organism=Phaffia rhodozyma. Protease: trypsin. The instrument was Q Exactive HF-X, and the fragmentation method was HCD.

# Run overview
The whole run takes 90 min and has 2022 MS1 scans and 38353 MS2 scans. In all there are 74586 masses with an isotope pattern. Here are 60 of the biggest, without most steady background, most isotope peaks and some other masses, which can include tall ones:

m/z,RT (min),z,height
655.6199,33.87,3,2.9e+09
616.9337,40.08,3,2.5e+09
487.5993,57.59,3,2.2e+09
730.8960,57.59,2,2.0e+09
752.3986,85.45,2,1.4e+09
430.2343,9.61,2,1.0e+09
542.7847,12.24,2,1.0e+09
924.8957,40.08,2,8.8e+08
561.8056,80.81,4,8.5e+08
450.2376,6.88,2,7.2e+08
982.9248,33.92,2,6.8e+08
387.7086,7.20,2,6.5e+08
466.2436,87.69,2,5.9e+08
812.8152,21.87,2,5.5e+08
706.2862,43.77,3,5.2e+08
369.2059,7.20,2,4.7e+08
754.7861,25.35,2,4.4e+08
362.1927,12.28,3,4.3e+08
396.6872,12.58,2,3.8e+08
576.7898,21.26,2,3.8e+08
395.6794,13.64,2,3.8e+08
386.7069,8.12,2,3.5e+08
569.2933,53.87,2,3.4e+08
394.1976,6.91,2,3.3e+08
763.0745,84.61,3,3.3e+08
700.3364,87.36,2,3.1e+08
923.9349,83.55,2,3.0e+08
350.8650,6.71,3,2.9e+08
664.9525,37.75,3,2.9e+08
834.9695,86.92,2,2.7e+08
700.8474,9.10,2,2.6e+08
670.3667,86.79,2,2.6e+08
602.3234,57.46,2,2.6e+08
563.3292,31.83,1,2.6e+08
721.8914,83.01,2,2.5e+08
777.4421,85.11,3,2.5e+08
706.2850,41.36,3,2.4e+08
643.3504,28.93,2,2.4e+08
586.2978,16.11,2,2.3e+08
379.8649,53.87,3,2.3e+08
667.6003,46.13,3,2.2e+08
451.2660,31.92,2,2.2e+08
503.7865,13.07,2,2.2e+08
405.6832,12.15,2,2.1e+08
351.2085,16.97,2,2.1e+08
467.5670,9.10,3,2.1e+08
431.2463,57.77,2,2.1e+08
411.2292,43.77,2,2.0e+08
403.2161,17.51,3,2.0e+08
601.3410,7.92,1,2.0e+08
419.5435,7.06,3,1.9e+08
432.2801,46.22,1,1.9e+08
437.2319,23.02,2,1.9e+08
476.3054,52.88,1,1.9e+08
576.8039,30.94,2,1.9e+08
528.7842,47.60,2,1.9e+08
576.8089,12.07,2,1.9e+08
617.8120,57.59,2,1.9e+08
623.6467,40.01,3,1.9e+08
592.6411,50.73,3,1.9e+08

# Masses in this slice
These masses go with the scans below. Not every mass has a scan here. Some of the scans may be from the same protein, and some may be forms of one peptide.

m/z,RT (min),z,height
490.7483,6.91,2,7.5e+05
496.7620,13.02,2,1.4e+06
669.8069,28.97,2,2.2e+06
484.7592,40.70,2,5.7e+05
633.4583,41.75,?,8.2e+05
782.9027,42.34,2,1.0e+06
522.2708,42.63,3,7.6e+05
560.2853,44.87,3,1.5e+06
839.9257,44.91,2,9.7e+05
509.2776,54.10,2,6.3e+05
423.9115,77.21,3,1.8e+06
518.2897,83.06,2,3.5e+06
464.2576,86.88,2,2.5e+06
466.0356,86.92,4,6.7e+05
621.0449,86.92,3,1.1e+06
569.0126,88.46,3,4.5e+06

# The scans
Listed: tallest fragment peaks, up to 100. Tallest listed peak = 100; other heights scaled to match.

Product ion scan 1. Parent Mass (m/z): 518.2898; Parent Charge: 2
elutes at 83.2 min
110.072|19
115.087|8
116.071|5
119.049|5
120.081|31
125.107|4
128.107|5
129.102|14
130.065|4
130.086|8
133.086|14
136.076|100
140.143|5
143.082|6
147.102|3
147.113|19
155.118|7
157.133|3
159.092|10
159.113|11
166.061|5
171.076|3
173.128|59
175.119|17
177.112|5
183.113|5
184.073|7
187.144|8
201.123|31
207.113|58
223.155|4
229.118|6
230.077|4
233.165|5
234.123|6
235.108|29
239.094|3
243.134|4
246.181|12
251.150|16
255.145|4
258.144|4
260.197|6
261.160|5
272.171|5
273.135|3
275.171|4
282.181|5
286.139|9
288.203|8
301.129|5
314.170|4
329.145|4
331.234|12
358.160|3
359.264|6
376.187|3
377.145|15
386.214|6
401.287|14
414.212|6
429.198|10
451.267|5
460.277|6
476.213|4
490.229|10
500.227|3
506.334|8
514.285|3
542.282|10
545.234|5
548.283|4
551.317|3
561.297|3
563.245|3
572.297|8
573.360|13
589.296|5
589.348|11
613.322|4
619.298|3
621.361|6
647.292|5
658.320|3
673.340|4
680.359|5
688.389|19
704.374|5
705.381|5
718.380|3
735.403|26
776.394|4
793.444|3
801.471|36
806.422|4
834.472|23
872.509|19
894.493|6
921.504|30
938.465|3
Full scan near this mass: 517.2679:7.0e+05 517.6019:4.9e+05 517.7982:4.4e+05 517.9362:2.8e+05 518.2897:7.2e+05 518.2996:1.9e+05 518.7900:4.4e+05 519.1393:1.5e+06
Suggested sequence: YALDLEALK, very high, 99%
From: 60S ribosomal protein L27 (A0A0F7SI52, Phaffia rhodozyma)
Assignments:
- 147.113: y1
- 260.197: y2
- 331.234: y3
- 460.277: y4
- 573.360: y5
- 688.389: y6
- 801.471: y7
- 872.509: y8
- 235.108: b2
- 129.102: y1-H2O
- 130.086: y1-NH3
- 207.113: a2
- 314.170: internal LEA
- 358.160: internal DLE
- 429.198: internal DLEA
- 136.076: imm Y
Further peaks fit a co-eluting peptide: LSVNDFIVK, 2+, precursor 517.80. Ions: b2 201.123, y2 246.181, y3 359.264, y4 506.334, y5 621.361, y6 735.403, y7 834.472, y8 921.504

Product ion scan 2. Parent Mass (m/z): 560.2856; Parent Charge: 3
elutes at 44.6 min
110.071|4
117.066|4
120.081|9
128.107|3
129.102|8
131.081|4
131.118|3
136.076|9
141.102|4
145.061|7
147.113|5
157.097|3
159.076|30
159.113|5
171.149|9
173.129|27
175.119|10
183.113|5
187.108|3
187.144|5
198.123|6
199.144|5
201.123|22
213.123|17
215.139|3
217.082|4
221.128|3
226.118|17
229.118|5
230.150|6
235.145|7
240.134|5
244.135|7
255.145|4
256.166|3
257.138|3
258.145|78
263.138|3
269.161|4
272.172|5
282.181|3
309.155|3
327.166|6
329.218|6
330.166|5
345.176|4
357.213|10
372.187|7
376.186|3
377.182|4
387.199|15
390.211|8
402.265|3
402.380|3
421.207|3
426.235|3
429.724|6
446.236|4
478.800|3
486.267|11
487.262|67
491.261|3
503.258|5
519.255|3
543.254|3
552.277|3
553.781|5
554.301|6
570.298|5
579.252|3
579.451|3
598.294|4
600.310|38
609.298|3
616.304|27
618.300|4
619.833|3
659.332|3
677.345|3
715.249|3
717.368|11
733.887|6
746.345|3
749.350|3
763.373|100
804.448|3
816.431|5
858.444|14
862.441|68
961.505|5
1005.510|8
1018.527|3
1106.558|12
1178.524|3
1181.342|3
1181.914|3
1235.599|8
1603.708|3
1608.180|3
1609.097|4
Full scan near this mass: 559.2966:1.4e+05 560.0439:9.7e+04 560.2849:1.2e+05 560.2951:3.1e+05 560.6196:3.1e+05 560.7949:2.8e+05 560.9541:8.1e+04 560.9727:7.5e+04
Suggested sequence: GSVTVETFK(gg)EPSQR, very high, 99%
From: 60S ribosomal protein L27 (A0A0F7SI52, Phaffia rhodozyma)
Assignments:
- 175.119: y1
- 390.211: y3
- 487.262: y4
- 244.135: y4^2
- 616.304: y5
- 858.444: y6
- 429.724: y6^2
- 1005.510: y7
- 503.258: y7^2
- 1106.558: y8
- 553.781: y8^2
- 1235.599: y9
- 618.300: y9^2
- 145.061: b2
- 345.176: b4
- 598.294: y5-H2O
- 421.207: y6-NH3^2
- 609.298: y9-H2O^2
- 226.118: b3-H2O
- 327.166: b4-H2O
- 426.235: b5-H2O
- 117.066: a2
- 330.166: internal TVE
- 491.261: internal TFK(gg)
- 519.255: internal FK(gg)E
- 120.081: imm F

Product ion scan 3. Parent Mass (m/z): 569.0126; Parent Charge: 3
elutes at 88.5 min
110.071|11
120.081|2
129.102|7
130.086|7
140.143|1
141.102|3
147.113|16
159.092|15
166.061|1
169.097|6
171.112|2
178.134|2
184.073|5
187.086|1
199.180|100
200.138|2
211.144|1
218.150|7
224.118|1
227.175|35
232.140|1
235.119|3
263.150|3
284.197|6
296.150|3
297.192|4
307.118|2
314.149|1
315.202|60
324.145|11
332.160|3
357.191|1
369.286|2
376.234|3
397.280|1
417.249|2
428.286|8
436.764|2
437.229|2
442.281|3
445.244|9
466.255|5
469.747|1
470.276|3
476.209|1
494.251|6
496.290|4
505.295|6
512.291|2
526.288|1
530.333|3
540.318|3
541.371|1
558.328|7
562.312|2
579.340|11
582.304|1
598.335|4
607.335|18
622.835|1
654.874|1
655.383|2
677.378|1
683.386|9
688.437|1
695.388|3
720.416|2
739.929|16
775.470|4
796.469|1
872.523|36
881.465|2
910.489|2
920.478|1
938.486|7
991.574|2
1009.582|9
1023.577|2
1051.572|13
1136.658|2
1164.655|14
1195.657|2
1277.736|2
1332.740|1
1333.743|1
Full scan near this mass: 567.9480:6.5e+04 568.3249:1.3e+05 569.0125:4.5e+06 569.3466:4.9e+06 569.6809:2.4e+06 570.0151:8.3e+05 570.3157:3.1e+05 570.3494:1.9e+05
Suggested sequence: LILGLWHPSFILPAK, very high, 99%
From: Glycerophosphoryl diester phosphodiesterase (A0A0F7SHW6, Phaffia rhodozyma)
Assignments:
- 147.113: y1
- 218.150: y2
- 315.202: y3
- 428.286: y4
- 541.371: y5
- 688.437: y6
- 775.470: y7
- 872.523: y8
- 436.764: y8^2
- 1009.582: y9
- 505.295: y9^2
- 1195.657: y10
- 598.335: y10^2
- 654.874: y11^2
- 683.386: y12^2
- 739.929: y13^2
- 796.469: y14^2
- 227.175: b2
- 397.280: b4
- 1164.655: b10
- 1277.736: b11
- 129.102: y1-H2O
- 130.086: y1-NH3
- 200.138: y2-H2O
- 297.192: y3-H2O
- 991.574: y9-H2O
- 496.290: y9-H2O^2
- 199.180: a2
- 369.286: a4
- 1136.658: a10
- 141.102: internal PA-CO
- 169.097: internal PA
- 171.112: internal LG
- 211.144: internal LP
- 235.119: internal HP
- 284.197: internal ILG
- 296.150: internal WH-CO
- 314.149: internal PSF-H2O
- 324.145: internal WH
- 332.160: internal PSF
- 357.191: internal GLW
- 437.229: internal LWH
- 445.244: internal PSFI
- 470.276: internal LGLW
- 494.251: internal GLWH
- 558.328: internal PSFIL
- 655.383: internal PSFILP
- 110.071: imm H
- 120.081: imm F
- 159.092: imm W

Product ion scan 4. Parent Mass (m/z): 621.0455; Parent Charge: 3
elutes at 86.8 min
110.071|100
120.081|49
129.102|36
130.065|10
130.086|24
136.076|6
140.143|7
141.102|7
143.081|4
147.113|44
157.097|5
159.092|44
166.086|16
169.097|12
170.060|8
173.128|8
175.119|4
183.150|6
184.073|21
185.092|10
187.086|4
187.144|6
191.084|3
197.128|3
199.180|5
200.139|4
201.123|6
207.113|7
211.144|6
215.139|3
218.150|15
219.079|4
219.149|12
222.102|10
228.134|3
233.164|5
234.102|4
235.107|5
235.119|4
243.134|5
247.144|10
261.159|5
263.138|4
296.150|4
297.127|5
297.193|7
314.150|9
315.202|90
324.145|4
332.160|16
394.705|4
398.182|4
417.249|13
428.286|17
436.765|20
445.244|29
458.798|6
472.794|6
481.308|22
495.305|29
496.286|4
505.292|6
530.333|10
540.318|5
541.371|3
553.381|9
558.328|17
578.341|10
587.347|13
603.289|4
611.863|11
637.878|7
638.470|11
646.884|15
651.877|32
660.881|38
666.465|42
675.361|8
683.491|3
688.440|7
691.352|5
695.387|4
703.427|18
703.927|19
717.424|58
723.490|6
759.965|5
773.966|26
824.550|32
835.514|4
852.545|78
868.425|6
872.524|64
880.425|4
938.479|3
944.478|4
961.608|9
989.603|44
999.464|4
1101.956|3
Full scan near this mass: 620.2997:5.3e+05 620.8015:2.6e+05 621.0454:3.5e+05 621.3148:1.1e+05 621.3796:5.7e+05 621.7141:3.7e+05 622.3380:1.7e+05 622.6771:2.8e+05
Relative to scan 3, this peptide measures about 156.10 Da heavier. The peaks in common include that scan's y2, y3, y4, y5, y6, y8, y8^2 and y9^2. Shifted by that mass: scan 3's b4 to 553.381 (b5 here).
Suggested sequence: RLILGLWHPSFILPAK, very high, 99%
From: Glycerophosphoryl diester phosphodiesterase (A0A0F7SHW6, Phaffia rhodozyma)
Assignments:
- 147.113: y1
- 218.150: y2
- 315.202: y3
- 428.286: y4
- 541.371: y5
- 688.440: y6
- 872.524: y8
- 436.765: y8^2
- 505.292: y9^2
- 553.381: b5
- 666.465: b6
- 852.545: b7
- 989.603: b8
- 495.305: b8^2
- 587.347: b10^2
- 660.881: b11^2
- 717.424: b12^2
- 773.966: b13^2
- 129.102: y1-H2O
- 130.086: y1-NH3
- 200.139: y2-H2O
- 201.123: y2-NH3
- 297.193: y3-H2O
- 496.286: y9-H2O^2
- 835.514: b7-NH3
- 578.341: b10-H2O^2
- 651.877: b11-H2O^2
- 638.470: a6
- 824.550: a7
- 961.608: a8
- 141.102: internal PA-CO
- 157.097: internal PS-CO
- 169.097: internal PA
- 183.150: internal LP-CO
- 185.092: internal PS
- 207.113: internal SF-CO
- 211.144: internal LP
- 233.164: internal FI-CO
- 235.107: internal SF
- 235.119: internal HP
- 261.159: internal FI
- 296.150: internal WH-CO
- 314.150: internal PSF-H2O
- 324.145: internal WH
- 332.160: internal PSF
- 445.244: internal PSFI
- 558.328: internal PSFIL
- 110.071: imm H
- 120.081: imm F
- 159.092: imm W

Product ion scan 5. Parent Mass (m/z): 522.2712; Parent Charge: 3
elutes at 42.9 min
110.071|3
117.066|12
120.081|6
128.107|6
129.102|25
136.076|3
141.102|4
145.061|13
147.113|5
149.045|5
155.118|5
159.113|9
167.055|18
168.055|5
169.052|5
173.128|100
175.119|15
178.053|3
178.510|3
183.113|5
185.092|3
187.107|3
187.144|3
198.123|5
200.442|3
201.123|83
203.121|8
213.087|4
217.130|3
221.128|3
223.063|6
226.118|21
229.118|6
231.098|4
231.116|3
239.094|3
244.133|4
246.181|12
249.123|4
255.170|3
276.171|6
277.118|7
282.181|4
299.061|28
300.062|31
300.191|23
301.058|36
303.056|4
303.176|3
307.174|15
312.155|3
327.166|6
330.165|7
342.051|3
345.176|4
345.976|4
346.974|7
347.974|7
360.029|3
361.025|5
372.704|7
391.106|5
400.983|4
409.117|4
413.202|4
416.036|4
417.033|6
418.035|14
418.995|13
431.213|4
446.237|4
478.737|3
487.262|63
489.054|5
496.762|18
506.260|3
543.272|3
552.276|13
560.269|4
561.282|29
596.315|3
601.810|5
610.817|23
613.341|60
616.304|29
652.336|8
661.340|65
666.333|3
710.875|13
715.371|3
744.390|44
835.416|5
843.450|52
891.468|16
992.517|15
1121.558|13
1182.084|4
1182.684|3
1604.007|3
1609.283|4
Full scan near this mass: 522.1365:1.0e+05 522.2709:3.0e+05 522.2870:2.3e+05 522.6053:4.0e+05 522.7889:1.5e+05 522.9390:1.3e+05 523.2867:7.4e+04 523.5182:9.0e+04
Against scan 2, this peptide measures about 114.04 Da lighter. Shared peaks include that scan's b2, b4, y1, y4 and y5. Shifted by that mass, divided by the ion's charge: that scan's y6^2 to 372.704, y7 to 891.468, y7^2 to 446.237, y8 to 992.517, y8^2 to 496.762.
Suggested sequence: GSVTVETFKEPSQR, very high, 99%
From: 60S ribosomal protein L27 (A0A0F7SI52, Phaffia rhodozyma)
Assignments:
- 175.119: y1
- 303.176: y2
- 487.262: y4
- 616.304: y5
- 372.704: y6^2
- 891.468: y7
- 446.237: y7^2
- 992.517: y8
- 496.762: y8^2
- 1121.558: y9
- 561.282: y9^2
- 610.817: y10^2
- 661.340: y11^2
- 710.875: y12^2
- 145.061: b2
- 345.176: b4
- 552.276: y9-H2O^2
- 601.810: y10-H2O^2
- 652.336: y11-H2O^2
- 226.118: b3-H2O
- 327.166: b4-H2O
- 117.066: a2
- 282.181: internal VTV-H2O
- 300.191: internal VTV
- 312.155: internal TVE-H2O
- 330.165: internal TVE
- 431.213: internal TVET
- 506.260: internal ETFK
- 120.081: imm F

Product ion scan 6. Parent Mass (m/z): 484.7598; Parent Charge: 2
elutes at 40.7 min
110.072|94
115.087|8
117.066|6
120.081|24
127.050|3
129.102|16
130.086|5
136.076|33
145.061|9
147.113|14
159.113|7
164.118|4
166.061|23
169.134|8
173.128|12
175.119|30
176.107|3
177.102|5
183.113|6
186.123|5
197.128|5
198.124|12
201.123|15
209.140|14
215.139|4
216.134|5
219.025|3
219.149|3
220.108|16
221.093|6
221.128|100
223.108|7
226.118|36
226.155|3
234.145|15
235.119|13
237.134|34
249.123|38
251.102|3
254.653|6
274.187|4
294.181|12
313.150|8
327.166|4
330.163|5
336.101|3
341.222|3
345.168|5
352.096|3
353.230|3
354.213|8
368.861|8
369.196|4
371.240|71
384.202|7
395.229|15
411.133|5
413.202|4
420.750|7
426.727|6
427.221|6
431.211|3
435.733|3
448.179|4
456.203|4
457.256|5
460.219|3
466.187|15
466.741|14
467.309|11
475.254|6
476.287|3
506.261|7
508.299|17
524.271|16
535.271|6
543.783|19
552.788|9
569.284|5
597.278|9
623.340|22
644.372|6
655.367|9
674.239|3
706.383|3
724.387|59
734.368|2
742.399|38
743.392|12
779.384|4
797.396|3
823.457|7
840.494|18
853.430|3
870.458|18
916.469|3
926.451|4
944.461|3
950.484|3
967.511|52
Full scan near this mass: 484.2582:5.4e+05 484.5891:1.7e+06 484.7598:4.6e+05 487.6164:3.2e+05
Suggested sequence: GSVTVETFK isolated at M+1, very high, 99%
From: 60S ribosomal protein L27 (A0A0F7SI52, Phaffia rhodozyma)
Assignments:
- 147.113: y1
- 294.181: y2
- 395.229: y3
- 524.271: y4
- 623.340: y5
- 724.387: y6
- 823.457: y7
- 145.061: b2
- 129.102: y1-H2O
- 130.086: y1-NH3
- 506.261: y4-H2O
- 706.383: y6-H2O
- 127.050: b2-H2O
- 226.118: b3-H2O
- 327.166: b4-H2O
- 117.066: a2
- 216.134: a3
- 475.254: parent-H2O^2
- 967.511: parent
- 120.081: imm F

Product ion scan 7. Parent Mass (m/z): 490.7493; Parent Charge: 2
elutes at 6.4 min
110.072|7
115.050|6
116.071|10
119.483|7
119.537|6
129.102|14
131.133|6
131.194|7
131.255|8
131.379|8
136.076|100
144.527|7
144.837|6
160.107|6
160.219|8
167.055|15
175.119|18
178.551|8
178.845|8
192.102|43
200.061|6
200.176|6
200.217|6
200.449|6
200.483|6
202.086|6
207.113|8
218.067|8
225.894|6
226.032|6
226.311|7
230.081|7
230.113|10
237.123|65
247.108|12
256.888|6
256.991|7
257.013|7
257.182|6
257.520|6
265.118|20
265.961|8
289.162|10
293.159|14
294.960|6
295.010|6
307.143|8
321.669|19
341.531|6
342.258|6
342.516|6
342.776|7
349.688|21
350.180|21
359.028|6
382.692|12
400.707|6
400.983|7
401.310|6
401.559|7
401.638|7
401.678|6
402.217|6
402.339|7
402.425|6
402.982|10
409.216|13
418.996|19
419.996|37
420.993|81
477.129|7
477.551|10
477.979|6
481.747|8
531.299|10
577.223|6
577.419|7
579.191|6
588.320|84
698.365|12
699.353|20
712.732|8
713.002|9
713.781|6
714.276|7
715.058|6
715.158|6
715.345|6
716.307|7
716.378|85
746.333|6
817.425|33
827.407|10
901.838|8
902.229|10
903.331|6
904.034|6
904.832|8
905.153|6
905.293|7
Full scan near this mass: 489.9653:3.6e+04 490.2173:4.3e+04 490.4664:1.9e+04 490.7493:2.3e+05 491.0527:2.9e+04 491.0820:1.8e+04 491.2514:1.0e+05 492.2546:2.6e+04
Suggested sequence: YTQGK(gg)NR, very high, 99%
From: 60S ribosomal protein L27 (A0A0F7SI52, Phaffia rhodozyma)
Assignments:
- 175.119: y1
- 289.162: y2
- 531.299: y3
- 588.320: y4
- 716.378: y5
- 817.425: y6
- 409.216: y6^2
- 265.118: b2
- 699.353: y5-NH3
- 350.180: y5-NH3^2
- 400.707: y6-NH3^2
- 247.108: b2-H2O
- 237.123: a2
- 481.747: parent-H2O^2
- 136.076: imm Y

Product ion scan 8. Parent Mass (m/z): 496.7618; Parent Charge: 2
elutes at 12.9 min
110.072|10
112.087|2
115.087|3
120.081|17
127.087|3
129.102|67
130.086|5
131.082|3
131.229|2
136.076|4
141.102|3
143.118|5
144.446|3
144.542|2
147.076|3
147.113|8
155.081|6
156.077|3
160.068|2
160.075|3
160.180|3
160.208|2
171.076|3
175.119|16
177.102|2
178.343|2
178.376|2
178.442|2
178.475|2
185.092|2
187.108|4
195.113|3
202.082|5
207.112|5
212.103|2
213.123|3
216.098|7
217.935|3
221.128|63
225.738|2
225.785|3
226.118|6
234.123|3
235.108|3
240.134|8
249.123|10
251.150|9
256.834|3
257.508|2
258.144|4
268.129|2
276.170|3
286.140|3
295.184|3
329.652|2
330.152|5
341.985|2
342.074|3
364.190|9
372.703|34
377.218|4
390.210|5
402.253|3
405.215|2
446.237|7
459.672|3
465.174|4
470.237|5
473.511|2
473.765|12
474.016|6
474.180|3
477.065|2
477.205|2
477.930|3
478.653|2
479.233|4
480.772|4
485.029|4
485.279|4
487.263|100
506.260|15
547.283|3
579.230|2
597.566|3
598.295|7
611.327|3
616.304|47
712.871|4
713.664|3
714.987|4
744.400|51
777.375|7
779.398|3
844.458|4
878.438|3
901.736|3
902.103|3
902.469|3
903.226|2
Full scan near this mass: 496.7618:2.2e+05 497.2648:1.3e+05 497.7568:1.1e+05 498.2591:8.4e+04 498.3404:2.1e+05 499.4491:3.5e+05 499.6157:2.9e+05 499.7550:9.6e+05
Relative to scan 5, this peptide measures about 572.28 Da lighter. The peaks in common include that scan's y1, y4, y5, y6^2 and y7^2.
Suggested sequence: TFKEPSQR, very high, 99%
From: 60S ribosomal protein L27 (A0A0F7SI52, Phaffia rhodozyma)
Assignments:
- 175.119: y1
- 390.210: y3
- 487.263: y4
- 616.304: y5
- 744.400: y6
- 372.703: y6^2
- 446.237: y7^2
- 249.123: b2
- 377.218: b3
- 506.260: b4
- 470.237: y4-NH3
- 598.295: y5-H2O
- 364.190: y6-NH3^2
- 221.128: a2
- 185.092: internal PS
- 216.098: internal SQ
- 240.134: internal KE-H2O
- 258.144: internal KE
- 276.170: internal FK
- 405.215: internal FKE
- 112.087: imm R-NH3
- 120.081: imm F

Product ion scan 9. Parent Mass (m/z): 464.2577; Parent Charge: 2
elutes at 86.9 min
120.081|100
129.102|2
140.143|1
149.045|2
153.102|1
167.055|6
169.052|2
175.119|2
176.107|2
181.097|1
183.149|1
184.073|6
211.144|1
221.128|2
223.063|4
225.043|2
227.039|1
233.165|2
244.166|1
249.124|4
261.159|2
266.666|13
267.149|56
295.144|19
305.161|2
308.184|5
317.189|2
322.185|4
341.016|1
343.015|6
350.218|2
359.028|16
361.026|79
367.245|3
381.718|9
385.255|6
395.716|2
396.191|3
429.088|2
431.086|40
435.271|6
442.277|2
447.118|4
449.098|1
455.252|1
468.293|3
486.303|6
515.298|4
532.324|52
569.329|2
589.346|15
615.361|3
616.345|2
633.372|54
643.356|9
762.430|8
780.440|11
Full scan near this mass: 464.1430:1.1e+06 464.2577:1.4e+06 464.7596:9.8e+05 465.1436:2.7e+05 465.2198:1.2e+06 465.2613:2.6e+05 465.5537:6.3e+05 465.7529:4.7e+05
Suggested sequence: FFTPLRF, very high, 99%
From: 60S ribosomal protein L27 (A0A0F7SI52, Phaffia rhodozyma)
Assignments:
- 322.185: y2
- 435.271: y3
- 532.324: y4
- 266.666: y4^2
- 633.372: y5
- 317.189: y5^2
- 780.440: y6
- 295.144: b2
- 396.191: b3
- 762.430: b6
- 381.718: b6^2
- 305.161: y2-NH3
- 515.298: y4-NH3
- 615.361: y5-H2O
- 616.345: y5-NH3
- 308.184: y5-H2O^2
- 267.149: a2
- 455.252: parent-H2O^2
- 183.149: internal PL-CO
- 211.144: internal PL
- 221.128: internal FT-CO
- 249.124: internal FT
- 367.245: internal PLR
- 468.293: internal TPLR
- 120.081: imm F

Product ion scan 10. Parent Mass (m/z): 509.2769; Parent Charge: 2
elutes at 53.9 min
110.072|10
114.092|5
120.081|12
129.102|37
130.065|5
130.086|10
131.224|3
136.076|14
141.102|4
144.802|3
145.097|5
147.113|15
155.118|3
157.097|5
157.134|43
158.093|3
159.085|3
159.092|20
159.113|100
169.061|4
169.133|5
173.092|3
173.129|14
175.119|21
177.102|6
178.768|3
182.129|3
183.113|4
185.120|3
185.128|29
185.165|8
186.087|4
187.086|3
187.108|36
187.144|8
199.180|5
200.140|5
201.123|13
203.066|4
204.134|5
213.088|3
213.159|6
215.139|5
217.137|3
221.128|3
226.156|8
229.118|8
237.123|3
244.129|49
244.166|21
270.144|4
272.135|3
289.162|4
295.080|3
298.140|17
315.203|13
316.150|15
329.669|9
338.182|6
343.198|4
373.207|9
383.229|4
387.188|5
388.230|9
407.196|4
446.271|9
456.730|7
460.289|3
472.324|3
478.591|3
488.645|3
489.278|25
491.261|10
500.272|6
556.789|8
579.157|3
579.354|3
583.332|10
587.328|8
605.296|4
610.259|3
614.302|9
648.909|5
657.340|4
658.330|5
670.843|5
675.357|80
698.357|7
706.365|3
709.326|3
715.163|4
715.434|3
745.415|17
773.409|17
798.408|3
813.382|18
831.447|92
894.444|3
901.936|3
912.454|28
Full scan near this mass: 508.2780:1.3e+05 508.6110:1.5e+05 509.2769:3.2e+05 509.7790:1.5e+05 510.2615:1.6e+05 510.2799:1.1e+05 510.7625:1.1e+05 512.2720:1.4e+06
Suggested sequence: SVGVWTVNR, very high, 99%
From: Glycerophosphoryl diester phosphodiesterase (A0A0F7SHW6, Phaffia rhodozyma)
Assignments:
- 175.119: y1
- 289.162: y2
- 388.230: y3
- 489.278: y4
- 675.357: y5
- 338.182: y5^2
- 831.447: y7
- 187.108: b2
- 244.129: b3
- 343.198: b4
- 158.093: y1-NH3
- 272.135: y2-NH3
- 657.340: y5-H2O
- 658.330: y5-NH3
- 329.669: y5-NH3^2
- 159.113: a2
- 315.203: a4
- 500.272: parent-H2O^2
- 129.102: internal VG-CO
- 157.097: internal VG
- 173.129: internal TV-CO
- 183.113: internal TV-H2O
- 201.123: internal TV
- 159.092: imm W

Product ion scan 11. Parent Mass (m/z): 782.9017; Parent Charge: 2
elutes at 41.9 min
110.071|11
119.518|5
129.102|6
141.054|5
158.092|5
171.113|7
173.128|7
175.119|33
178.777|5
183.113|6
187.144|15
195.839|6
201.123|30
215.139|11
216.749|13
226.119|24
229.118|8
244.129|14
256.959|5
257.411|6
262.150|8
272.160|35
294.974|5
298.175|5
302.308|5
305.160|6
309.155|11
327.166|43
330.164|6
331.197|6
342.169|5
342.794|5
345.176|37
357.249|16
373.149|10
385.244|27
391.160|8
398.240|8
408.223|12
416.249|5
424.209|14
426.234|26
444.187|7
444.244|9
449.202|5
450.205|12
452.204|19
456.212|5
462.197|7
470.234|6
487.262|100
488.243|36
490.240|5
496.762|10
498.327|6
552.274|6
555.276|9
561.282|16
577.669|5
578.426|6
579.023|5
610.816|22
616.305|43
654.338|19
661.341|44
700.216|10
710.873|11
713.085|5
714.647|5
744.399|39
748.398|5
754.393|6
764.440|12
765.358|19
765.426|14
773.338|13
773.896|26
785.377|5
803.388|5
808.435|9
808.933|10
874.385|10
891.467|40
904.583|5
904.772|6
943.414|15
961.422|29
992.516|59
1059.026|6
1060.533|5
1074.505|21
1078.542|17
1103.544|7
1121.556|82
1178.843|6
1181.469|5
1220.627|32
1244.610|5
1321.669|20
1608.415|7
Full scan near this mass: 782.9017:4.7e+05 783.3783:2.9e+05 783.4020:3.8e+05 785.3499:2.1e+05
Same neutral mass as scan 5, in a different charge state. The peaks in common include that scan's y7, y8, y8^2, y9, y9^2, y10^2, y11^2 and y12^2.
Suggested sequence: GSVTVETFKEPSQR, very high, 99%
From: 60S ribosomal protein L27 (A0A0F7SI52, Phaffia rhodozyma)
Assignments:
- 175.119: y1
- 487.262: y4
- 616.305: y5
- 744.399: y6
- 891.467: y7
- 992.516: y8
- 496.762: y8^2
- 1121.556: y9
- 561.282: y9^2
- 1220.627: y10
- 610.816: y10^2
- 1321.669: y11
- 661.341: y11^2
- 710.873: y12^2
- 754.393: y13^2
- 244.129: b3
- 345.176: b4
- 444.244: b5
- 1078.542: b10
- 158.092: y1-NH3
- 470.234: y4-NH3
- 488.243: y8-NH3^2
- 1103.544: y9-H2O
- 552.274: y9-H2O^2
- 226.119: b3-H2O
- 327.166: b4-H2O
- 426.234: b5-H2O
- 555.276: b6-H2O
- 803.388: b8-H2O
- 1060.533: b10-H2O
- 1244.610: b12-H2O
- 416.249: a5
- 773.896: parent-H2O^2
- 173.128: internal VT-CO
- 183.113: internal VT-H2O
- 201.123: internal VT
- 229.118: internal VE
- 330.164: internal TVE

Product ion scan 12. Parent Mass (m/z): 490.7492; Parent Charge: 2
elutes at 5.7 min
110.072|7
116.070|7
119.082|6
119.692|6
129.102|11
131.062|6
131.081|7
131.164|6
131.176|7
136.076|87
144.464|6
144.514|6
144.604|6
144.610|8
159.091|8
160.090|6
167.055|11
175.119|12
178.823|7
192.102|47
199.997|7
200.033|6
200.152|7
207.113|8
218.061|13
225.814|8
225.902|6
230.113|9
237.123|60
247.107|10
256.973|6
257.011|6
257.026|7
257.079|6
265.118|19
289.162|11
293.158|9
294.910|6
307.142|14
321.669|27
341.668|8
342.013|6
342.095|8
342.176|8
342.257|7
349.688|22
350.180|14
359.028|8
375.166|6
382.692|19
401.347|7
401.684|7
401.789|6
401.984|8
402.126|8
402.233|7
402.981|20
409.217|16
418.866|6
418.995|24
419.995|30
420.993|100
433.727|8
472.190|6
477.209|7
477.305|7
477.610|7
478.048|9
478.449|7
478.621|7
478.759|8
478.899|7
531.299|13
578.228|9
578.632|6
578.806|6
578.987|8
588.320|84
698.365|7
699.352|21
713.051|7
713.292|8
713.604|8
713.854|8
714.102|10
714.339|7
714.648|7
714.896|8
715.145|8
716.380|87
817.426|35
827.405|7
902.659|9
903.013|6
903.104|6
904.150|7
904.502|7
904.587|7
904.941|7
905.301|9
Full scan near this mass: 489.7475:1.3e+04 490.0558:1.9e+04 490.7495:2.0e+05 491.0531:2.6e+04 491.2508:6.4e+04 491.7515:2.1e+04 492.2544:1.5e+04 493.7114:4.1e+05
The same precursor as scan 7. Shared peaks include that scan's b2, y1, y2, y3, y4, y5, y6 and y6^2.
Suggested sequence: YTQGK(gg)NR, very high, 99%
From: 60S ribosomal protein L27 (A0A0F7SI52, Phaffia rhodozyma)
Assignments:
- 175.119: y1
- 289.162: y2
- 531.299: y3
- 588.320: y4
- 716.380: y5
- 817.426: y6
- 409.217: y6^2
- 265.118: b2
- 699.352: y5-NH3
- 350.180: y5-NH3^2
- 247.107: b2-H2O
- 375.166: b3-H2O
- 237.123: a2
- 136.076: imm Y

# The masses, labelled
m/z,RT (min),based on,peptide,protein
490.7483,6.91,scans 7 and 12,YTQGK(gg)NR,60S ribosomal protein L27 (A0A0F7SI52)
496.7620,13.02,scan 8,TFKEPSQR,60S ribosomal protein L27 (A0A0F7SI52)
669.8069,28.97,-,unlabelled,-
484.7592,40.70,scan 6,GSVTVETFK isolated at M+1,60S ribosomal protein L27 (A0A0F7SI52)
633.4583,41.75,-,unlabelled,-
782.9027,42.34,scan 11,GSVTVETFKEPSQR,60S ribosomal protein L27 (A0A0F7SI52)
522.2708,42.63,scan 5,GSVTVETFKEPSQR,60S ribosomal protein L27 (A0A0F7SI52)
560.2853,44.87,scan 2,GSVTVETFK(gg)EPSQR,60S ribosomal protein L27 (A0A0F7SI52)
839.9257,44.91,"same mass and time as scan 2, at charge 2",GSVTVETFK(gg)EPSQR,60S ribosomal protein L27 (A0A0F7SI52)
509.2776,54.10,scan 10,SVGVWTVNR,Glycerophosphoryl diester phosphodiesterase (A0A0F7SHW6)
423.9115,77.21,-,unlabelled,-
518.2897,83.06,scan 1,YALDLEALK,60S ribosomal protein L27 (A0A0F7SI52)
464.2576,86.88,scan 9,FFTPLRF,60S ribosomal protein L27 (A0A0F7SI52)
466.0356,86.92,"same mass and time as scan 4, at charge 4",RLILGLWHPSFILPAK,Glycerophosphoryl diester phosphodiesterase (A0A0F7SHW6)
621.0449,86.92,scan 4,RLILGLWHPSFILPAK,Glycerophosphoryl diester phosphodiesterase (A0A0F7SHW6)
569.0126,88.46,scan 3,LILGLWHPSFILPAK,Glycerophosphoryl diester phosphodiesterase (A0A0F7SHW6)

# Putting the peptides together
- Scans 1, 2, 5, 6, 7, 8, 9, 11 and 12: 6 peptides of 60S ribosomal protein L27 (A0A0F7SI52, Phaffia rhodozyma). These scans cover residues 85-107, 122-128 and 130-136 of its 136 residues.
- Scans 3, 4 and 10: 3 peptides of Glycerophosphoryl diester phosphodiesterase (A0A0F7SHW6, Phaffia rhodozyma). These scans cover residues 143-158 and 212-220 of its 303 residues.